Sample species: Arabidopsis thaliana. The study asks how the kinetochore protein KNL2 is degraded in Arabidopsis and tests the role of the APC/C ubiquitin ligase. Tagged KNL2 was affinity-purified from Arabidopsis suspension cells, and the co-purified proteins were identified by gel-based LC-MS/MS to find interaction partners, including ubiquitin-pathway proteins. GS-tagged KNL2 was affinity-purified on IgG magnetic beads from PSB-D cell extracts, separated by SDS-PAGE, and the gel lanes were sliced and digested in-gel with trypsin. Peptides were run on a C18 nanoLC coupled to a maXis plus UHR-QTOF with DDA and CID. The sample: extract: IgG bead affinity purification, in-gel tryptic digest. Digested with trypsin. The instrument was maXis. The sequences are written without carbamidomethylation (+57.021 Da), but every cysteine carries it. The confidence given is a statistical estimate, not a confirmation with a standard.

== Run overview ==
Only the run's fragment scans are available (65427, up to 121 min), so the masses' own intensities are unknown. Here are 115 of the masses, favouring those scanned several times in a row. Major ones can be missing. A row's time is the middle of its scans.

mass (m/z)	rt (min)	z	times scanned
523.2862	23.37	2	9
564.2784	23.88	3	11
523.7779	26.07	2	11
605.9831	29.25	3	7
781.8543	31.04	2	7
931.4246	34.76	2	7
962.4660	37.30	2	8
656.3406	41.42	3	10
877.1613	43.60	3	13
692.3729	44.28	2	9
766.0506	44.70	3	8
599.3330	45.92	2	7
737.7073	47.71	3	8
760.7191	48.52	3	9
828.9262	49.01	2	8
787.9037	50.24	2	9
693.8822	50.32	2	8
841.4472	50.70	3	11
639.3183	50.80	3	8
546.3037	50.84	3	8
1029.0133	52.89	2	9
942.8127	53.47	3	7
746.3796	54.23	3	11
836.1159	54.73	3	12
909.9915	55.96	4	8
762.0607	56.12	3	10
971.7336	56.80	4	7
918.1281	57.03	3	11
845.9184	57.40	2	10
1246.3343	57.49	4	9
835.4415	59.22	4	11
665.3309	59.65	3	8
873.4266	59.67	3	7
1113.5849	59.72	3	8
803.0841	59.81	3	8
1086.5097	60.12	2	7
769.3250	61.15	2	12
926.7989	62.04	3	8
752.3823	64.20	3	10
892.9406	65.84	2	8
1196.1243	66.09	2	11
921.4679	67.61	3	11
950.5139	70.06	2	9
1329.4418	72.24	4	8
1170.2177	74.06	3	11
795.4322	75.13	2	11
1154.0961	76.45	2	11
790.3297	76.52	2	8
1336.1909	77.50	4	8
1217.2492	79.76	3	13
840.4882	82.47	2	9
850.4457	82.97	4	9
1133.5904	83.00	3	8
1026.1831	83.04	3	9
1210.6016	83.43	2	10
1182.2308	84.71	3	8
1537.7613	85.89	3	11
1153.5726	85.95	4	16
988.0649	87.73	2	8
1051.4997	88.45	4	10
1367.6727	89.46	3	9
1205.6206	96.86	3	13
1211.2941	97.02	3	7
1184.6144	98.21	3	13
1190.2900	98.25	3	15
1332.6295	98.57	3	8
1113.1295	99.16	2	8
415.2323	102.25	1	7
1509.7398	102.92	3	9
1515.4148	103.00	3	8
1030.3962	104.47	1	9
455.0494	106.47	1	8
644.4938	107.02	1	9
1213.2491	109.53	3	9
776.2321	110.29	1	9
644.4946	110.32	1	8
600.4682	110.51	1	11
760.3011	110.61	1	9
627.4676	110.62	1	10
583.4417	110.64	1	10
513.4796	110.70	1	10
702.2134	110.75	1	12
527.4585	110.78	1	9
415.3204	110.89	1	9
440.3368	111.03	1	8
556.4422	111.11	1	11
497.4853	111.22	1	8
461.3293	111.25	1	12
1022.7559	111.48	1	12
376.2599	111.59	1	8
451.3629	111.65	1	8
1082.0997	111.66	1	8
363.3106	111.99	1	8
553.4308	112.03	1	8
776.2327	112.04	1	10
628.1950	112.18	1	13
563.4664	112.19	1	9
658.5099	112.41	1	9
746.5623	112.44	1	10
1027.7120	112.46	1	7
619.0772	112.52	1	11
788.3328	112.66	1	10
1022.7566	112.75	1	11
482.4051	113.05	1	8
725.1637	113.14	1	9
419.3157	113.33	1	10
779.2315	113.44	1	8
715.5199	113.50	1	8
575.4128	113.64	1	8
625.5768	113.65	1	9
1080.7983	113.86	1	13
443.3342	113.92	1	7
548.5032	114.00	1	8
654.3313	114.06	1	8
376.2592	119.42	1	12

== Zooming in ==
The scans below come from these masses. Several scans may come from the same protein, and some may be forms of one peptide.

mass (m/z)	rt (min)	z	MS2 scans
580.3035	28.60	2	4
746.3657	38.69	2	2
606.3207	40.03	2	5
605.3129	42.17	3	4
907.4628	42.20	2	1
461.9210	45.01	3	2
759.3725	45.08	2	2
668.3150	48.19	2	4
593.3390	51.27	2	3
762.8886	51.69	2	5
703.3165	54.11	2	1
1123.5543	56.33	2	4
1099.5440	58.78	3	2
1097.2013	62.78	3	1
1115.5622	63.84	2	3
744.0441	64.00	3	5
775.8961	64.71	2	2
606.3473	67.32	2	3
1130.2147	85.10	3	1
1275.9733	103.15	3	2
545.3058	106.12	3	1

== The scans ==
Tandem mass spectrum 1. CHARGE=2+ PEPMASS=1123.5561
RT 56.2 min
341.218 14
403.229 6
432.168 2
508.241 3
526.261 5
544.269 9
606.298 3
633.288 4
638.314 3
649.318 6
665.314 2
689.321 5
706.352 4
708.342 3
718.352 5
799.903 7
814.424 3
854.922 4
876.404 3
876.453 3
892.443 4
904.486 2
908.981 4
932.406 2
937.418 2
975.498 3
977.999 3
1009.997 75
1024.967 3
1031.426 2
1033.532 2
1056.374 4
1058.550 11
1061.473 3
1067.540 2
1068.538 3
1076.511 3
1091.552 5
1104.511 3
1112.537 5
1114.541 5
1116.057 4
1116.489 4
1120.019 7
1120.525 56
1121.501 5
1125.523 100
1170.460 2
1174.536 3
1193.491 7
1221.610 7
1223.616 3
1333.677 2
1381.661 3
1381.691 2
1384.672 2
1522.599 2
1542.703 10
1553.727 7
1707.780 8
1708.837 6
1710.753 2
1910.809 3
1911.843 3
Peptide call: NLPPSAIGDSAGFDAM(+15.99)GLLAANK (0.90)
Protein: Ribonuclease TUDOR 1 (TSN1, Q8VZG7)
Assigned peaks:
- 403.229: y4
- 904.486: y9
- 1223.616: y12
- 1381.691: y14
- 1553.727: y16
- 1009.997: y21(2+)
- 977.999: y21-64(2+)
- 1542.703: b16-18
- 1114.541: precursor-18(2+)

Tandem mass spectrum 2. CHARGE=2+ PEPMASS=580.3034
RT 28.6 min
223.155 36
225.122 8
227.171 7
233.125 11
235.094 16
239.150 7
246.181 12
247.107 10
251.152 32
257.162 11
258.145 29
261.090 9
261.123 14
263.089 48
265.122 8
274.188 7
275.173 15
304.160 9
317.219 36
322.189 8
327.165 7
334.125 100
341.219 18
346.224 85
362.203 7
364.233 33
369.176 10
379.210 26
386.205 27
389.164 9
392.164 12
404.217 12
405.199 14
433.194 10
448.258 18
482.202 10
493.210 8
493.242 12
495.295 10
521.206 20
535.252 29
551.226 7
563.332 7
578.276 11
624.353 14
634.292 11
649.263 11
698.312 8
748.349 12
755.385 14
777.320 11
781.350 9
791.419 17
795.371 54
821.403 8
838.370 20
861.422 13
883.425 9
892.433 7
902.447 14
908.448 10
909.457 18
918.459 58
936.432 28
Peptide call: HIIPYMEQK at M+1 (0.90)
Protein: hypothetical protein (AT9943_LOCUS19290, A0A7G2F810)
Assigned peaks:
- 275.173: y2
- 404.217: y3
- 535.252: y4
- 698.312: y5
- 795.371: y6
- 908.448: y7
- 251.152: b2
- 364.233: b3
- 624.353: b5
- 755.385: b6
- 257.162: y2-18
- 258.145: y2-17
- 386.205: y3-18
- 346.224: b3-18
- 223.155: a2
- 392.164: PYM internal
- 521.206: PYME internal
- 649.263: PYMEQ internal
- 909.457: y7 iso1

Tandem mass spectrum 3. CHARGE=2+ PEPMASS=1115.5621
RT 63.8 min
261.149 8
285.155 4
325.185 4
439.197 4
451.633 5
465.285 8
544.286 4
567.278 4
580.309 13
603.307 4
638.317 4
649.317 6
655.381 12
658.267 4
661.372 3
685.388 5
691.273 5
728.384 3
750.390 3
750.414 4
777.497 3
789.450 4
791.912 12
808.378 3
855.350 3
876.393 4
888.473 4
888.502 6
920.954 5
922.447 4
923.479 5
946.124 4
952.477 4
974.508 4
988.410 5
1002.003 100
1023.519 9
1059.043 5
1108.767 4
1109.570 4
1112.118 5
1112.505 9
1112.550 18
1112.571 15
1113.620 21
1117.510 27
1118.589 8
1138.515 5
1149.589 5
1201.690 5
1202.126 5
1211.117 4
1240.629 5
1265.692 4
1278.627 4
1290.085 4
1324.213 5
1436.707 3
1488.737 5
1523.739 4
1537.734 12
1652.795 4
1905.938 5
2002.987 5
Compared with scan 1, the neutral mass is about 15.99 Da lighter. Moved by the same mass, divided by the ion's charge: scan 1's y9 to 888.502, y16 to 1537.734, y21(2+) to 1002.003.
Peptide call: NLPPSAIGDSAGFDAMGLLAANK (0.90)
Protein: Ribonuclease TUDOR 1 (TSN1, Q8VZG7)
Assigned peaks:
- 888.502: y9
- 1278.627: y13
- 1537.734: y16
- 1905.938: y20
- 2002.987: y21
- 1002.003: y21(2+)
- 325.185: b3
- 580.309: b6
- 750.414: b8
- 952.477: b10
- 1023.519: b11
- 567.278: y11-17(2+)

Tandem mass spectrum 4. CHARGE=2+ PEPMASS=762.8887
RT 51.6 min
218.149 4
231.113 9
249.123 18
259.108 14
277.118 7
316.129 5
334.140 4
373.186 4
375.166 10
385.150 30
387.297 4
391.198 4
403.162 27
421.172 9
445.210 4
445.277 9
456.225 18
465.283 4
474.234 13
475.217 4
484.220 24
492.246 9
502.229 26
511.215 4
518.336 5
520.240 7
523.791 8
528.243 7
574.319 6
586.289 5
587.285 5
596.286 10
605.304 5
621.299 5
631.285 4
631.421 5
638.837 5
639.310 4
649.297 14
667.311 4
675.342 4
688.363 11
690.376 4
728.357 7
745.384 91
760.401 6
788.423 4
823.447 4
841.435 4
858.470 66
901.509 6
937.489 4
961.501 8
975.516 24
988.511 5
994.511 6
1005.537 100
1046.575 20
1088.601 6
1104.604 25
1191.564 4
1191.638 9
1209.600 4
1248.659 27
Peptide call: EFGSVFLGNENLAK (0.99)
Protein: Ribonuclease TUDOR 1 (TSN1, Q8VZG7)
Assigned peaks:
- 218.149: y2
- 445.277: y4
- 574.319: y5
- 688.363: y6
- 745.384: y7
- 858.470: y8
- 1005.537: y9
- 1104.604: y10
- 1191.638: y11
- 1248.659: y12
- 277.118: b2
- 334.140: b3
- 421.172: b4
- 520.240: b5
- 667.311: b6
- 728.357: y7-17
- 841.435: y8-17
- 988.511: y9-17
- 259.108: b2-18
- 316.129: b3-18
- 403.162: b4-18
- 502.229: b5-18
- 649.297: b6-18
- 249.123: a2
- 492.246: a5
- 639.310: a6
- 391.198: FGSV internal
Probably mixed in: IITHPNFNGNTLDNDIMLIK (3+, m/z 761.73): b4 465.283, b7 823.447, b8 937.489, y8 961.501, b9 994.511, b11 1209.600

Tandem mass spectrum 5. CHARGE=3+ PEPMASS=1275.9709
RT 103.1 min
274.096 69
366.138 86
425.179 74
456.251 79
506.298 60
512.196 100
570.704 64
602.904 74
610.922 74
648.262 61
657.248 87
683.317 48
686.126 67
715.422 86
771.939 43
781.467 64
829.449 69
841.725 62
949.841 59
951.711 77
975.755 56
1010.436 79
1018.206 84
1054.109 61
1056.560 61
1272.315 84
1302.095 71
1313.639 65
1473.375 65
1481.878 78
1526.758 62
Peptide call: no reliable match

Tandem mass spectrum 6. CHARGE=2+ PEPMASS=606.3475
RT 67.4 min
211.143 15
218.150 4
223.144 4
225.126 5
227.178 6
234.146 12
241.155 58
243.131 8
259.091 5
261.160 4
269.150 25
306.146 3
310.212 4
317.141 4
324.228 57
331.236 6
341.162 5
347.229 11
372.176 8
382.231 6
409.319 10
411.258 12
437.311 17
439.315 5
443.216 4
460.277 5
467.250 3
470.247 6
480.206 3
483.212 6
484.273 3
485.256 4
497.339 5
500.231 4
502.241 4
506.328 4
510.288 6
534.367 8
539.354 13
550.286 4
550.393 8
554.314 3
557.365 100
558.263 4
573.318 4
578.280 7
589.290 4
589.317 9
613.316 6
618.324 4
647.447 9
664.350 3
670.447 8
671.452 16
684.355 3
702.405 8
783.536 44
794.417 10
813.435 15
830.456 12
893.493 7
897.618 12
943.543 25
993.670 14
Peptide call: (+26.02)-ELLQLEELAK (0.85)
Protein: Ribonuclease TUDOR 1 (TSN1, Q8VZG7)
Assigned peaks:
- 218.150: y2
- 331.236: y3
- 460.277: y4
- 589.317: y5
- 702.405: y6
- 830.456: y7
- 943.543: y8
- 269.150: b2
- 382.231: b3
- 510.288: b4
- 813.435: y7-17
- 241.155: a2
- 372.176: LEE internal
- 443.216: EELA internal
- 484.273: LQLE internal
- 485.256: LEEL internal
- 500.231: QLEE internal

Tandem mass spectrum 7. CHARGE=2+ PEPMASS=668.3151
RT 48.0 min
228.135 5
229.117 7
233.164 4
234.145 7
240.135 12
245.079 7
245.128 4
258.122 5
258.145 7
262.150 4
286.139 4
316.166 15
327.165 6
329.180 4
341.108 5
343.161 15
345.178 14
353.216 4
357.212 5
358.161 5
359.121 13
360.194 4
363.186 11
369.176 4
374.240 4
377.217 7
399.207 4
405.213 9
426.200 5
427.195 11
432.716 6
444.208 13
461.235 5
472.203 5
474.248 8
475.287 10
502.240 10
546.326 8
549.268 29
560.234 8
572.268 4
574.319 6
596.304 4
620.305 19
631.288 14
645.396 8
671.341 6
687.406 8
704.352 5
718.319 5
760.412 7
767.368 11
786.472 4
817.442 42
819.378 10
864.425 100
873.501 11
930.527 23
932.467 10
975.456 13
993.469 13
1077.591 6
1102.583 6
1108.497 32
Peptide call: GGIDEPFAWESK (0.99)
Protein: Ribonuclease TUDOR 1 (TSN1, Q8VZG7)
Assigned peaks:
- 234.145: y2
- 363.186: y3
- 549.268: y4
- 620.305: y5
- 767.368: y6
- 864.425: y7
- 432.716: y7(2+)
- 993.469: y8
- 1108.497: y9
- 228.135: b3
- 343.161: b4
- 472.203: b5
- 345.178: y3-18
- 975.456: y8-18
- 631.288: y11-17(2+)
- 444.208: a5
- 229.117: ID internal
- 245.079: DE internal
- 245.128: PF internal
- 258.122: AW internal
- 286.139: GID internal
- 316.166: PFA internal
- 358.161: IDE internal
- 718.319: PFAWES internal
Probably mixed in: GSLFLGDVATQVK (2+, m/z 667.87): b3 258.145, y3 374.240, b4 405.213, y4 475.287, y5 546.326, y6 645.396, y8 817.442, y9 930.527, y10 1077.591

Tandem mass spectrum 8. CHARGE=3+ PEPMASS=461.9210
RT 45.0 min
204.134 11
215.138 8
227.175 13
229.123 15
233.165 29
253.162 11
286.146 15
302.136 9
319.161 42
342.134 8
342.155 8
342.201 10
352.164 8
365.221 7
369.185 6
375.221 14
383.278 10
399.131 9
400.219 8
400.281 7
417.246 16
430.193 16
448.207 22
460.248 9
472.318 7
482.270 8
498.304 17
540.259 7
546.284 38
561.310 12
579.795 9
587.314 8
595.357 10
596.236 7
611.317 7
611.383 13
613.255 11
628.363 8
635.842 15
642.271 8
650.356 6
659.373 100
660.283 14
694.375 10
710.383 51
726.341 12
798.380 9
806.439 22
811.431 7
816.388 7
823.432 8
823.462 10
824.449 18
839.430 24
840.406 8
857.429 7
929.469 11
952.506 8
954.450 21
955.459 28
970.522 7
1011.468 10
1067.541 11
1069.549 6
Peptide call: DLLVPASQSASAPK (0.60)
Protein: Kinesin-like protein KIN-14Q (KIN14Q, F4IBQ9), if the peptide is right
Assigned peaks:
- 342.201: b3
- 824.449: b8
- 1069.549: b11
- 806.439: b8-18

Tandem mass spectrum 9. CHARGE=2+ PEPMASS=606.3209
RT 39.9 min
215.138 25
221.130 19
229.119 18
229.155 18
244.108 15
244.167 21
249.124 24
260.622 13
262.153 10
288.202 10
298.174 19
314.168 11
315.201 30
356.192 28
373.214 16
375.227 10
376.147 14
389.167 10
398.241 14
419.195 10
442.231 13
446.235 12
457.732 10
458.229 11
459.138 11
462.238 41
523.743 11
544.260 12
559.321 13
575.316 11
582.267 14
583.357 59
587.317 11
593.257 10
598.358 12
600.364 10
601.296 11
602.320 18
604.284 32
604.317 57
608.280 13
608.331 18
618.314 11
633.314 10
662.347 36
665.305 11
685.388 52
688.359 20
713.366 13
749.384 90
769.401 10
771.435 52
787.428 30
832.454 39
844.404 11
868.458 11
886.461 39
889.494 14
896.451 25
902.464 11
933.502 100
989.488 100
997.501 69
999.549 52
Peptide call: TITFSSLM(+15.99)APK (0.99)
Protein: Ribonuclease TUDOR 1 (TSN1, Q8VZG7)
Assigned peaks:
- 244.167: y2
- 315.201: y3
- 462.238: y4
- 575.316: y5
- 662.347: y6
- 749.384: y7
- 896.451: y8
- 997.501: y9
- 215.138: b2
- 398.241: y4-64
- 685.388: y7-64
- 832.454: y8-64
- 933.502: y9-64
- 298.174: b3-18
- 419.195: SLM(+15.99)A internal

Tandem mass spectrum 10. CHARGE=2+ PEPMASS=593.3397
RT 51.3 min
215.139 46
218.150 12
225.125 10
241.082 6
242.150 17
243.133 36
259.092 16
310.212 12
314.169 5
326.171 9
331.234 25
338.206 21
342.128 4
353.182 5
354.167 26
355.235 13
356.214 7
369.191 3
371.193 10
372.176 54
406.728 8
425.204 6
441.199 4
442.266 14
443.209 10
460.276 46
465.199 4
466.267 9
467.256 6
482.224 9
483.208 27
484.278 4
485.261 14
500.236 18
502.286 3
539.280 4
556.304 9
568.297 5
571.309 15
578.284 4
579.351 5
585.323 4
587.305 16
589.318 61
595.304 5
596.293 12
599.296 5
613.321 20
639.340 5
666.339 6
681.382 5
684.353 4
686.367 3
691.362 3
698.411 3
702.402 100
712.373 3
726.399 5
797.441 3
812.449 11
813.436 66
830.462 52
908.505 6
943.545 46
Against scan 6, this peptide measures about 26.02 Da lighter. Recurring here: scan 6's y2, y3, y4, y5, y6, y7 and y8. Moved by the same mass: scan 6's b2 to 243.133, b3 to 356.214, b4 to 484.278.
Peptide call: ELLQLEELAK (0.99)
Protein: Ribonuclease TUDOR 1 (TSN1, Q8VZG7)
Assigned peaks:
- 218.150: y2
- 331.234: y3
- 460.276: y4
- 589.318: y5
- 702.402: y6
- 830.462: y7
- 943.545: y8
- 243.133: b2
- 356.214: b3
- 484.278: b4
- 726.399: b6
- 442.266: y4-18
- 571.309: y5-18
- 812.449: y7-18
- 813.436: y7-17
- 406.728: y7-18(2+)
- 225.125: b2-18
- 338.206: b3-18
- 466.267: b4-18
- 579.351: b5-18
- 215.139: a2
- 698.411: a6
- 241.082: EE-18 internal
- 242.150: LQ internal
- 259.092: EE internal
- 314.169: ELA internal
- 353.182: QLE-18 internal
- 354.167: LEE-18 internal
- 355.235: LLQ internal
- 371.193: QLE internal
- 372.176: LEE internal
- 485.261: LEEL internal
- 500.236: QLEE internal

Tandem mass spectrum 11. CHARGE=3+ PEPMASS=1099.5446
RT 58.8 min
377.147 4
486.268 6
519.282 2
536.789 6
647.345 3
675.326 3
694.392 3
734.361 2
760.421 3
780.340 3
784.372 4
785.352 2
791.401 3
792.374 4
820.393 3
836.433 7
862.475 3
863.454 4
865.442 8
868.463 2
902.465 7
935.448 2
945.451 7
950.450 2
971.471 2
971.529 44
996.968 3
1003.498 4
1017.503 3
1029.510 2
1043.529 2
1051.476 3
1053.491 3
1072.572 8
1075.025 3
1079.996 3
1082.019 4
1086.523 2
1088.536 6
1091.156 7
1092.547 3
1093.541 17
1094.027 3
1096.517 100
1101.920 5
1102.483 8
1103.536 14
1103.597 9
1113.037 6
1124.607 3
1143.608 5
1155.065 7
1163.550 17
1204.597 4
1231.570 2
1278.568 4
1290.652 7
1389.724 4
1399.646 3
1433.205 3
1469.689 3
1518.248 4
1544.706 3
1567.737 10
Peptide call: HISPLNSIDDFNDVGPSVVM(+15.99)ATPGGLQSGLSR (0.90)
Protein: Cleavage and polyadenylation specificity factor subunit 3-I (CPSF73-I, Q9C952)
Assigned peaks:
- 519.282: y5
- 647.345: y6
- 760.421: y7
- 971.529: y10
- 486.268: y10(2+)
- 1072.572: y11
- 536.789: y11(2+)
- 1143.608: y12
- 1290.652: y13
- 1389.724: y14
- 865.442: y18(2+)
- 1029.510: y21(2+)
- 862.475: b8
- 1092.547: b10
- 1567.737: b14
- 784.372: b14(2+)
- 1113.037: b21(2+)
- 1163.550: b22(2+)
- 1433.205: b28(2+)
- 1518.248: b30(2+)
- 1094.027: y22-18(2+)
- 945.451: b18-18(2+)
- 1231.570: b24-18(2+)
- 1093.541: precursor-18(3+)
- 377.147: DFN internal

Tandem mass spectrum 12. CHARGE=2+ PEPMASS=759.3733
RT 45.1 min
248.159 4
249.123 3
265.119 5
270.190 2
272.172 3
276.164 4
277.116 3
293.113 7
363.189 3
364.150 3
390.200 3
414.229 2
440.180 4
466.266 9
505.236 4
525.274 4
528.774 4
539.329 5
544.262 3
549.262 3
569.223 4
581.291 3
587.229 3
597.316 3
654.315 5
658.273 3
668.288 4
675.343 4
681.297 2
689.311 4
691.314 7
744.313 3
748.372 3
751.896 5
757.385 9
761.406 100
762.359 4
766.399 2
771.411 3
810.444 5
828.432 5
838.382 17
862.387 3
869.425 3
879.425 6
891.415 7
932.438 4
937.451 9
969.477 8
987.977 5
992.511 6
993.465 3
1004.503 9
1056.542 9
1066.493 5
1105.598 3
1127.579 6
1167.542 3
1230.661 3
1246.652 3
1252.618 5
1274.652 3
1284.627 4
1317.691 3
Peptide call: (+26.02)-RGGIDEPFAWESK (0.25)
Protein: Ribonuclease TUDOR 1 (TSN1, Q8VZG7), if the peptide is right
Assigned peaks:
- 363.189: y3
- 549.262: y4
- 993.465: y8
- 525.274: b5
- 654.315: b6
- 969.477: b9

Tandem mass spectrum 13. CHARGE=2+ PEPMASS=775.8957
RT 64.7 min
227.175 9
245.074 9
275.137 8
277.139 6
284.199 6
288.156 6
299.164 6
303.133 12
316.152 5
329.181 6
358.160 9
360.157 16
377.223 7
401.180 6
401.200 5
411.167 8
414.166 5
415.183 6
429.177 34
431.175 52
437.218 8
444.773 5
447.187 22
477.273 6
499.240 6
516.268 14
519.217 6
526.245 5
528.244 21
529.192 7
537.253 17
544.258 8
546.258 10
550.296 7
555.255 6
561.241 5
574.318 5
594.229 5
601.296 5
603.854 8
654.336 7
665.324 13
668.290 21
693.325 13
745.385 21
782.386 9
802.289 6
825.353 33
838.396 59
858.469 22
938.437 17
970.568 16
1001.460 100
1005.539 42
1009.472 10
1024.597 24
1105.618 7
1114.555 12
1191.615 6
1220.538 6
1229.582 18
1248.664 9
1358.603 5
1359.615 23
Compared with scan 4, this peptide measures about 26.01 Da heavier. The peaks in common include that scan's y5, y7, y8, y9, y11 and y12. Shifted by that mass: that scan's b2 to 303.133, b3 to 360.157, b4 to 447.187, b5 to 546.258, b6 to 693.325.
Peptide call: (+26.02)-EFGSVFLGNENLAK (0.90)
Protein: Ribonuclease TUDOR 1 (TSN1, Q8VZG7)
Assigned peaks:
- 574.318: y5
- 745.385: y7
- 858.469: y8
- 1005.539: y9
- 1191.615: y11
- 1248.664: y12
- 303.133: b2
- 360.157: b3
- 447.187: b4
- 546.258: b5
- 693.325: b6
- 1220.538: b11
- 429.177: b4-18
- 528.244: b5-18
- 275.137: a2

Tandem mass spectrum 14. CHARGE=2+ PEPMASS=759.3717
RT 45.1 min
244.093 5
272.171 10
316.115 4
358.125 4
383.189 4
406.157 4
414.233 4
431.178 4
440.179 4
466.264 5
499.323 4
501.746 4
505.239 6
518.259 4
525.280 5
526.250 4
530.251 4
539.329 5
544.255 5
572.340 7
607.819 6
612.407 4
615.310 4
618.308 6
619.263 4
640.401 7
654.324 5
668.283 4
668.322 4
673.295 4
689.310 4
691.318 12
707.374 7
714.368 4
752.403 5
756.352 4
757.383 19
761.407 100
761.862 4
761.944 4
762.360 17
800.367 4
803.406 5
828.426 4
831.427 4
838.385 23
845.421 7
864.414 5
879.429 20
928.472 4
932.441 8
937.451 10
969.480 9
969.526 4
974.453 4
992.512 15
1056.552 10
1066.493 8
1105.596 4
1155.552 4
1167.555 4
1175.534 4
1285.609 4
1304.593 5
Peptide call: (+26.02)-RGGIDEPFAWESK (0.30)
Protein: Ribonuclease TUDOR 1 (TSN1, Q8VZG7), if the peptide is right
Assigned peaks:
- 864.414: y7
- 668.322: y12(2+)
- 525.280: b5
- 654.324: b6
- 969.480: b9
- 1155.552: b10

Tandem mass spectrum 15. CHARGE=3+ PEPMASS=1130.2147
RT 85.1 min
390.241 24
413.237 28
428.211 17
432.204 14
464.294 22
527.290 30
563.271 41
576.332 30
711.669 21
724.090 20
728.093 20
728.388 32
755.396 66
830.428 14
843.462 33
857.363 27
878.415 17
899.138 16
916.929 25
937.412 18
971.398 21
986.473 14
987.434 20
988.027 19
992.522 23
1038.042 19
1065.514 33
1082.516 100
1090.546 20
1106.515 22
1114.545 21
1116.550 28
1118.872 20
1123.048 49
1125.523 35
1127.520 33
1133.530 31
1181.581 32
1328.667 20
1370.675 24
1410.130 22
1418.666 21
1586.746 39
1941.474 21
Peptide call: not identified

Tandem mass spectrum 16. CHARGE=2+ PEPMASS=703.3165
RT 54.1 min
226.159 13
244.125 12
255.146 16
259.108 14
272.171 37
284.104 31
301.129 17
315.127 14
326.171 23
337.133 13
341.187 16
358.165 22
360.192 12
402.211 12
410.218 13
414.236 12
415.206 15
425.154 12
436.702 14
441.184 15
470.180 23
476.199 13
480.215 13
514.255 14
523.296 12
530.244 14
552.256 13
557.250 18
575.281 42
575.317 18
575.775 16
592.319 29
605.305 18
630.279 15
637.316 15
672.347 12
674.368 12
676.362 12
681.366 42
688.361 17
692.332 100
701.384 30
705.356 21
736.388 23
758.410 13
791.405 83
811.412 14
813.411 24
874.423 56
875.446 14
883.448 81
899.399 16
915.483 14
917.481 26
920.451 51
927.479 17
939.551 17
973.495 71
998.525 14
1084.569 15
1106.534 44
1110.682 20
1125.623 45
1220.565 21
Peptide call: unknown
A peptide near this m/z would explain some peaks: WNWEVSGFEPR (2+, m/z 703.83): y2 272.171, b2 301.129, y5 605.305, y6 692.332, y7 791.405, y8 920.451, y9 1106.534, y10 1220.565

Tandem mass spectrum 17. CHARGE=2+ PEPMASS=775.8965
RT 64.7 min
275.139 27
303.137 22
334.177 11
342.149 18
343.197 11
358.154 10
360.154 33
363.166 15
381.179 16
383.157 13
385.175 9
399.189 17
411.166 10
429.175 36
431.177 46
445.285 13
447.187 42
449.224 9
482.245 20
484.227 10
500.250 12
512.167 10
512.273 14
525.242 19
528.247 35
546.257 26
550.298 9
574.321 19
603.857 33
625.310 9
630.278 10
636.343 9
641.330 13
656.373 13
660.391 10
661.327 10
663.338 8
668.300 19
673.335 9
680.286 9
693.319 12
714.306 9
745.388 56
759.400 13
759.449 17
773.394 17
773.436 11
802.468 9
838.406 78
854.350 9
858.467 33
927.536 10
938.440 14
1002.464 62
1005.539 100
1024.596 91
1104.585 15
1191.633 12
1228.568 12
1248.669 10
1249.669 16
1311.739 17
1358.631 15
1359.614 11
The same precursor as scan 13 and at about the same time. Recurring here: that scan's b5, b6, y5, y7, y8, y9, y11 and y12.
Peptide call: (+26.02)-EFGSVFLGNENLAK (0.90)
Protein: Ribonuclease TUDOR 1 (TSN1, Q8VZG7)
Assigned peaks:
- 445.285: y4
- 574.321: y5
- 745.388: y7
- 858.467: y8
- 1005.539: y9
- 1104.585: y10
- 1191.633: y11
- 1248.669: y12
- 303.137: b2
- 360.154: b3
- 447.187: b4
- 546.257: b5
- 693.319: b6
- 342.149: b3-18
- 429.175: b4-18
- 528.247: b5-18
- 275.139: a2
- 334.177: SVF internal
- 1249.669: y12 iso1

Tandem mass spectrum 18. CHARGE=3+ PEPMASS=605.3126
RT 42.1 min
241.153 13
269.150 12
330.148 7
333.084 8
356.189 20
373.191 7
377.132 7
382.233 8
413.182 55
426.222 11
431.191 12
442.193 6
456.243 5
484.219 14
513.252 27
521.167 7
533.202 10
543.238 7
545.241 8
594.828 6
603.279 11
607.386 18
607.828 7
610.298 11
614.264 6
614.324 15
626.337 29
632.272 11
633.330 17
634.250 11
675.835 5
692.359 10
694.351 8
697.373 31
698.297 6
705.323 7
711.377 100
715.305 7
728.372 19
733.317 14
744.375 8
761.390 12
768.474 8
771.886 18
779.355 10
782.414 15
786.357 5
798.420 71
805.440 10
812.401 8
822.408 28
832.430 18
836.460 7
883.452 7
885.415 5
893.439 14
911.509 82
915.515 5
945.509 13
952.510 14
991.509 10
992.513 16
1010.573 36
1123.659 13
Peptide call: AVTSGDCLVITALSHNR (0.99)
Protein: Ribonuclease TUDOR 1 (TSN1, Q8VZG7)
Assigned peaks:
- 426.222: y3
- 513.252: y4
- 626.337: y5
- 697.373: y6
- 798.420: y7
- 911.509: y8
- 1010.573: y9
- 1123.659: y10
- 728.372: y13(2+)
- 771.886: y14(2+)
- 822.408: y15(2+)
- 885.415: b9-18
- 333.084: GDC internal
- 373.191: CLV internal

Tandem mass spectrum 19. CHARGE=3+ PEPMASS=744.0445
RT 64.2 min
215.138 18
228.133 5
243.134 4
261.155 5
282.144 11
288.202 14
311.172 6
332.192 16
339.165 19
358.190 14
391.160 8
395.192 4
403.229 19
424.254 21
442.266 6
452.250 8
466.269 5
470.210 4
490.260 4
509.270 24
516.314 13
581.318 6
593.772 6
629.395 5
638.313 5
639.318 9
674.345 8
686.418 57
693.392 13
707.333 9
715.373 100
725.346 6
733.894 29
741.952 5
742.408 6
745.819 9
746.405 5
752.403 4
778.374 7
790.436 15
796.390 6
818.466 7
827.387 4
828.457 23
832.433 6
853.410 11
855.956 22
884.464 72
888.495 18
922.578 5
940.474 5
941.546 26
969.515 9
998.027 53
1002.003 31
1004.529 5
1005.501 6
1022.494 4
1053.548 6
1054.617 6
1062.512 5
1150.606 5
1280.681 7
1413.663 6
Compared with scan 1, the neutral mass is about 15.99 Da lighter. Shared peaks include scan 1's y4. Moved by the same mass, divided by the ion's charge: scan 1's y9 to 888.495, y21(2+) to 1002.003.
Peptide call: NLPPSAIGDSAGFDAMGLLAANK (0.99)
Protein: Ribonuclease TUDOR 1 (TSN1, Q8VZG7)
Assigned peaks:
- 261.155: y2
- 332.192: y3
- 403.229: y4
- 516.314: y5
- 629.395: y6
- 686.418: y7
- 888.495: y9
- 1002.003: y21(2+)
- 228.133: b2
- 509.270: b5
- 693.392: b7
- 1413.663: b15
- 674.345: y14-18(2+)
- 1005.501: b11-18
- 1062.512: b12-18
- 282.144: PPS internal
- 391.160: AGFD internal
- 466.269: PPSAI internal

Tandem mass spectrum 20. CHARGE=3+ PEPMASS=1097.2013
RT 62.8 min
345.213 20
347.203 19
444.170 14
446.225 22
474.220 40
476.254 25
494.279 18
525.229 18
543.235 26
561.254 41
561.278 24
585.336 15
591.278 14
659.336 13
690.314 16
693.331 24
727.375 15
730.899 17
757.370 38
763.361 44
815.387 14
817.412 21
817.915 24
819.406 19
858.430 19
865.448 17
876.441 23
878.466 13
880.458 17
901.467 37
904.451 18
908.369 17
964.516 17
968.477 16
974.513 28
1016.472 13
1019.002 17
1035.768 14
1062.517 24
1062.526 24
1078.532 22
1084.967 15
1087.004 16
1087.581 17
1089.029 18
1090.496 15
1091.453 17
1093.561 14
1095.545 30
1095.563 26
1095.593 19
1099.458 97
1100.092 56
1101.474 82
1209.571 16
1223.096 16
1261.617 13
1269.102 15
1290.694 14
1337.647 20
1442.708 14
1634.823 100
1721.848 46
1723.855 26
Peptide call: SSVNSIAWAPHDIGLSLACGSSDGNISVFTAR (0.60) / PSPPFGQSPQSFPQQQQQQQQPRPSPMAR (0.05)
The fragments do not clearly separate these candidates.
Protein: Protein transport protein SEC13 homolog B (SEC13B, O64740), if the peptide is right
Assigned peaks (best match):
- 347.203: y3
- 494.279: y4
- 964.516: y9
- 1223.096: y24(2+)
- 659.336: b7
- 1019.002: b20(2+)
- 1062.517: b21(2+)
- 476.254: y4-18
- 1442.708: y28-18(2+)
- 901.467: b18-18(2+)
Probably mixed in: ASSEVSPVTFQWLATDMPTK (2+, m/z 1098.04): y3 345.213, b5 474.220, b6 561.254, y5 591.278, b8 757.370, y7 763.361, y9 1062.526, y14 1634.823, y15 1721.848

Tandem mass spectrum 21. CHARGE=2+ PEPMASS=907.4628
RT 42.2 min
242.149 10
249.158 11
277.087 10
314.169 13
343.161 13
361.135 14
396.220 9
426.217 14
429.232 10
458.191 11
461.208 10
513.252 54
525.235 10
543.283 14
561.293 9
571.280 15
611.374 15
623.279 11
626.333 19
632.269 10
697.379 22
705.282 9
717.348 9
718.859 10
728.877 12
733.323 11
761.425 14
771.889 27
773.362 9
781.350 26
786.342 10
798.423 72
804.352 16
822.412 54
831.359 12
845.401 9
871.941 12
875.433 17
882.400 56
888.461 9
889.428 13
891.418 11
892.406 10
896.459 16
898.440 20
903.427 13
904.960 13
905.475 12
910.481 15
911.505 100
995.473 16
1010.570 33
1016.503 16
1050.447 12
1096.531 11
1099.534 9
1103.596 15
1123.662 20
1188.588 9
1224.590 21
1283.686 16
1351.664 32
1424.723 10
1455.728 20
Same neutral mass as scan 18, in a different charge state and at about the same time. Recurring here: scan 18's y5, y6, y7, y8, y9, y10, y14(2+) and y15(2+).
Peptide call: AVTSGDCLVITALSHNR (0.99)
Protein: Ribonuclease TUDOR 1 (TSN1, Q8VZG7)
Assigned peaks:
- 426.217: y3
- 513.252: y4
- 626.333: y5
- 697.379: y6
- 798.423: y7
- 911.505: y8
- 1010.570: y9
- 1123.662: y10
- 1283.686: y11
- 1455.728: y13
- 771.889: y14(2+)
- 822.412: y15(2+)
- 871.941: y16(2+)
- 804.352: b8
- 903.427: b9
- 1016.503: b10
- 1188.588: b12
- 786.342: b8-18
- 1099.534: b11-18
- 361.135: TSGD internal

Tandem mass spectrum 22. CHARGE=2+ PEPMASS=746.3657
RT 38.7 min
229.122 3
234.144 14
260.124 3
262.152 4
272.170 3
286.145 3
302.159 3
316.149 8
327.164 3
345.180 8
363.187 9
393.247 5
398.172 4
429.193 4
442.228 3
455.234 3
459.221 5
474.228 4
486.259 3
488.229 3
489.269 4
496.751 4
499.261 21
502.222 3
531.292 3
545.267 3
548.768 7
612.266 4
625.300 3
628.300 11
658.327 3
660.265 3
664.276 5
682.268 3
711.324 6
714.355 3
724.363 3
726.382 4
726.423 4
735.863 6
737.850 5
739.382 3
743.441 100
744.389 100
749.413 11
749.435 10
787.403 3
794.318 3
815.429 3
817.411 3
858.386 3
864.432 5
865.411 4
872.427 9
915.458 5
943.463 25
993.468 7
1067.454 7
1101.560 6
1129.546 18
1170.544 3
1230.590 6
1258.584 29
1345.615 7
Relative to scan 7, this peptide measures about 156.10 Da heavier. The peaks in common include that scan's y2, y3, y7 and y8. Moved by the same mass: that scan's b4 to 499.261 (b5 here), b5 to 628.300 (b6 here).
Peptide call: RGGIDEPFAWESK (0.99)
Protein: Ribonuclease TUDOR 1 (TSN1, Q8VZG7)
Assigned peaks:
- 234.144: y2
- 363.187: y3
- 864.432: y7
- 993.468: y8
- 499.261: b5
- 628.300: b6
- 872.427: b8
- 943.463: b9
- 1129.546: b10
- 1258.584: b11
- 1345.615: b12
- 345.180: y3-18
- 488.229: y8-18(2+)
- 1230.590: a11
- 737.850: precursor-17(2+)

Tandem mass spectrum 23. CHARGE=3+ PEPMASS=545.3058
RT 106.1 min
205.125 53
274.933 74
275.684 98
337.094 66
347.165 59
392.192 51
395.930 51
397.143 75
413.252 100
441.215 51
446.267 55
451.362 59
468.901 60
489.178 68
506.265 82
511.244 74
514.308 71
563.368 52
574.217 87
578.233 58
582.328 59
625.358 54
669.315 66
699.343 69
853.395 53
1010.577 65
Peptide call: unidentified

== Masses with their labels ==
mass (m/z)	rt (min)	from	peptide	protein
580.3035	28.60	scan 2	HIIPYMEQK at M+1	hypothetical protein (A0A7G2F810)
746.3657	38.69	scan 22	RGGIDEPFAWESK	TSN1
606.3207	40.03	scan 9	TITFSSLM(+15.99)APK	TSN1
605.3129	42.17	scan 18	AVTSGDCLVITALSHNR	TSN1
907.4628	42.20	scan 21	AVTSGDCLVITALSHNR	TSN1
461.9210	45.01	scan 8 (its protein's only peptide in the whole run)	DLLVPASQSASAPK (uncertain)	KIN14Q, if the peptide is right (rests on one peptide)
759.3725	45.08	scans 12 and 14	(+26.02)-RGGIDEPFAWESK (only a guess)	TSN1, if the peptide is right
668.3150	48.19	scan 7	GGIDEPFAWESK	TSN1
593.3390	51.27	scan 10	ELLQLEELAK	TSN1
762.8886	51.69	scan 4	EFGSVFLGNENLAK	TSN1
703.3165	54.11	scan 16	unknown	-
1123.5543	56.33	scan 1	NLPPSAIGDSAGFDAM(+15.99)GLLAANK	TSN1
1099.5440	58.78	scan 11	HISPLNSIDDFNDVGPSVVM(+15.99)ATPGGLQSGLSR	CPSF73-I
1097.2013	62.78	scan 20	SSVNSIAWAPHDIGLSLACGSSDGNISVFTAR (uncertain)	SEC13B, if the peptide is right
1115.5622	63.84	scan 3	NLPPSAIGDSAGFDAMGLLAANK	TSN1
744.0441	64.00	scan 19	NLPPSAIGDSAGFDAMGLLAANK	TSN1
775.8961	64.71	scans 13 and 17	(+26.02)-EFGSVFLGNENLAK	TSN1
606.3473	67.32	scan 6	(+26.02)-ELLQLEELAK	TSN1
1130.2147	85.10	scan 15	unknown	-
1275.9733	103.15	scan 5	unknown	-
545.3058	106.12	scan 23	unknown	-

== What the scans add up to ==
- Scans 1, 3, 4, 6, 7, 9, 10, 13, 17, 18, 19, 21 and 22: 7 peptides of Ribonuclease TUDOR 1 (TSN1, Q8VZG7). These scans cover residues 16-32, 40-50, 54-66, 93-106, 133-142 and 162-184 of its 991 residues. Scans 12 and 14 may belong here too.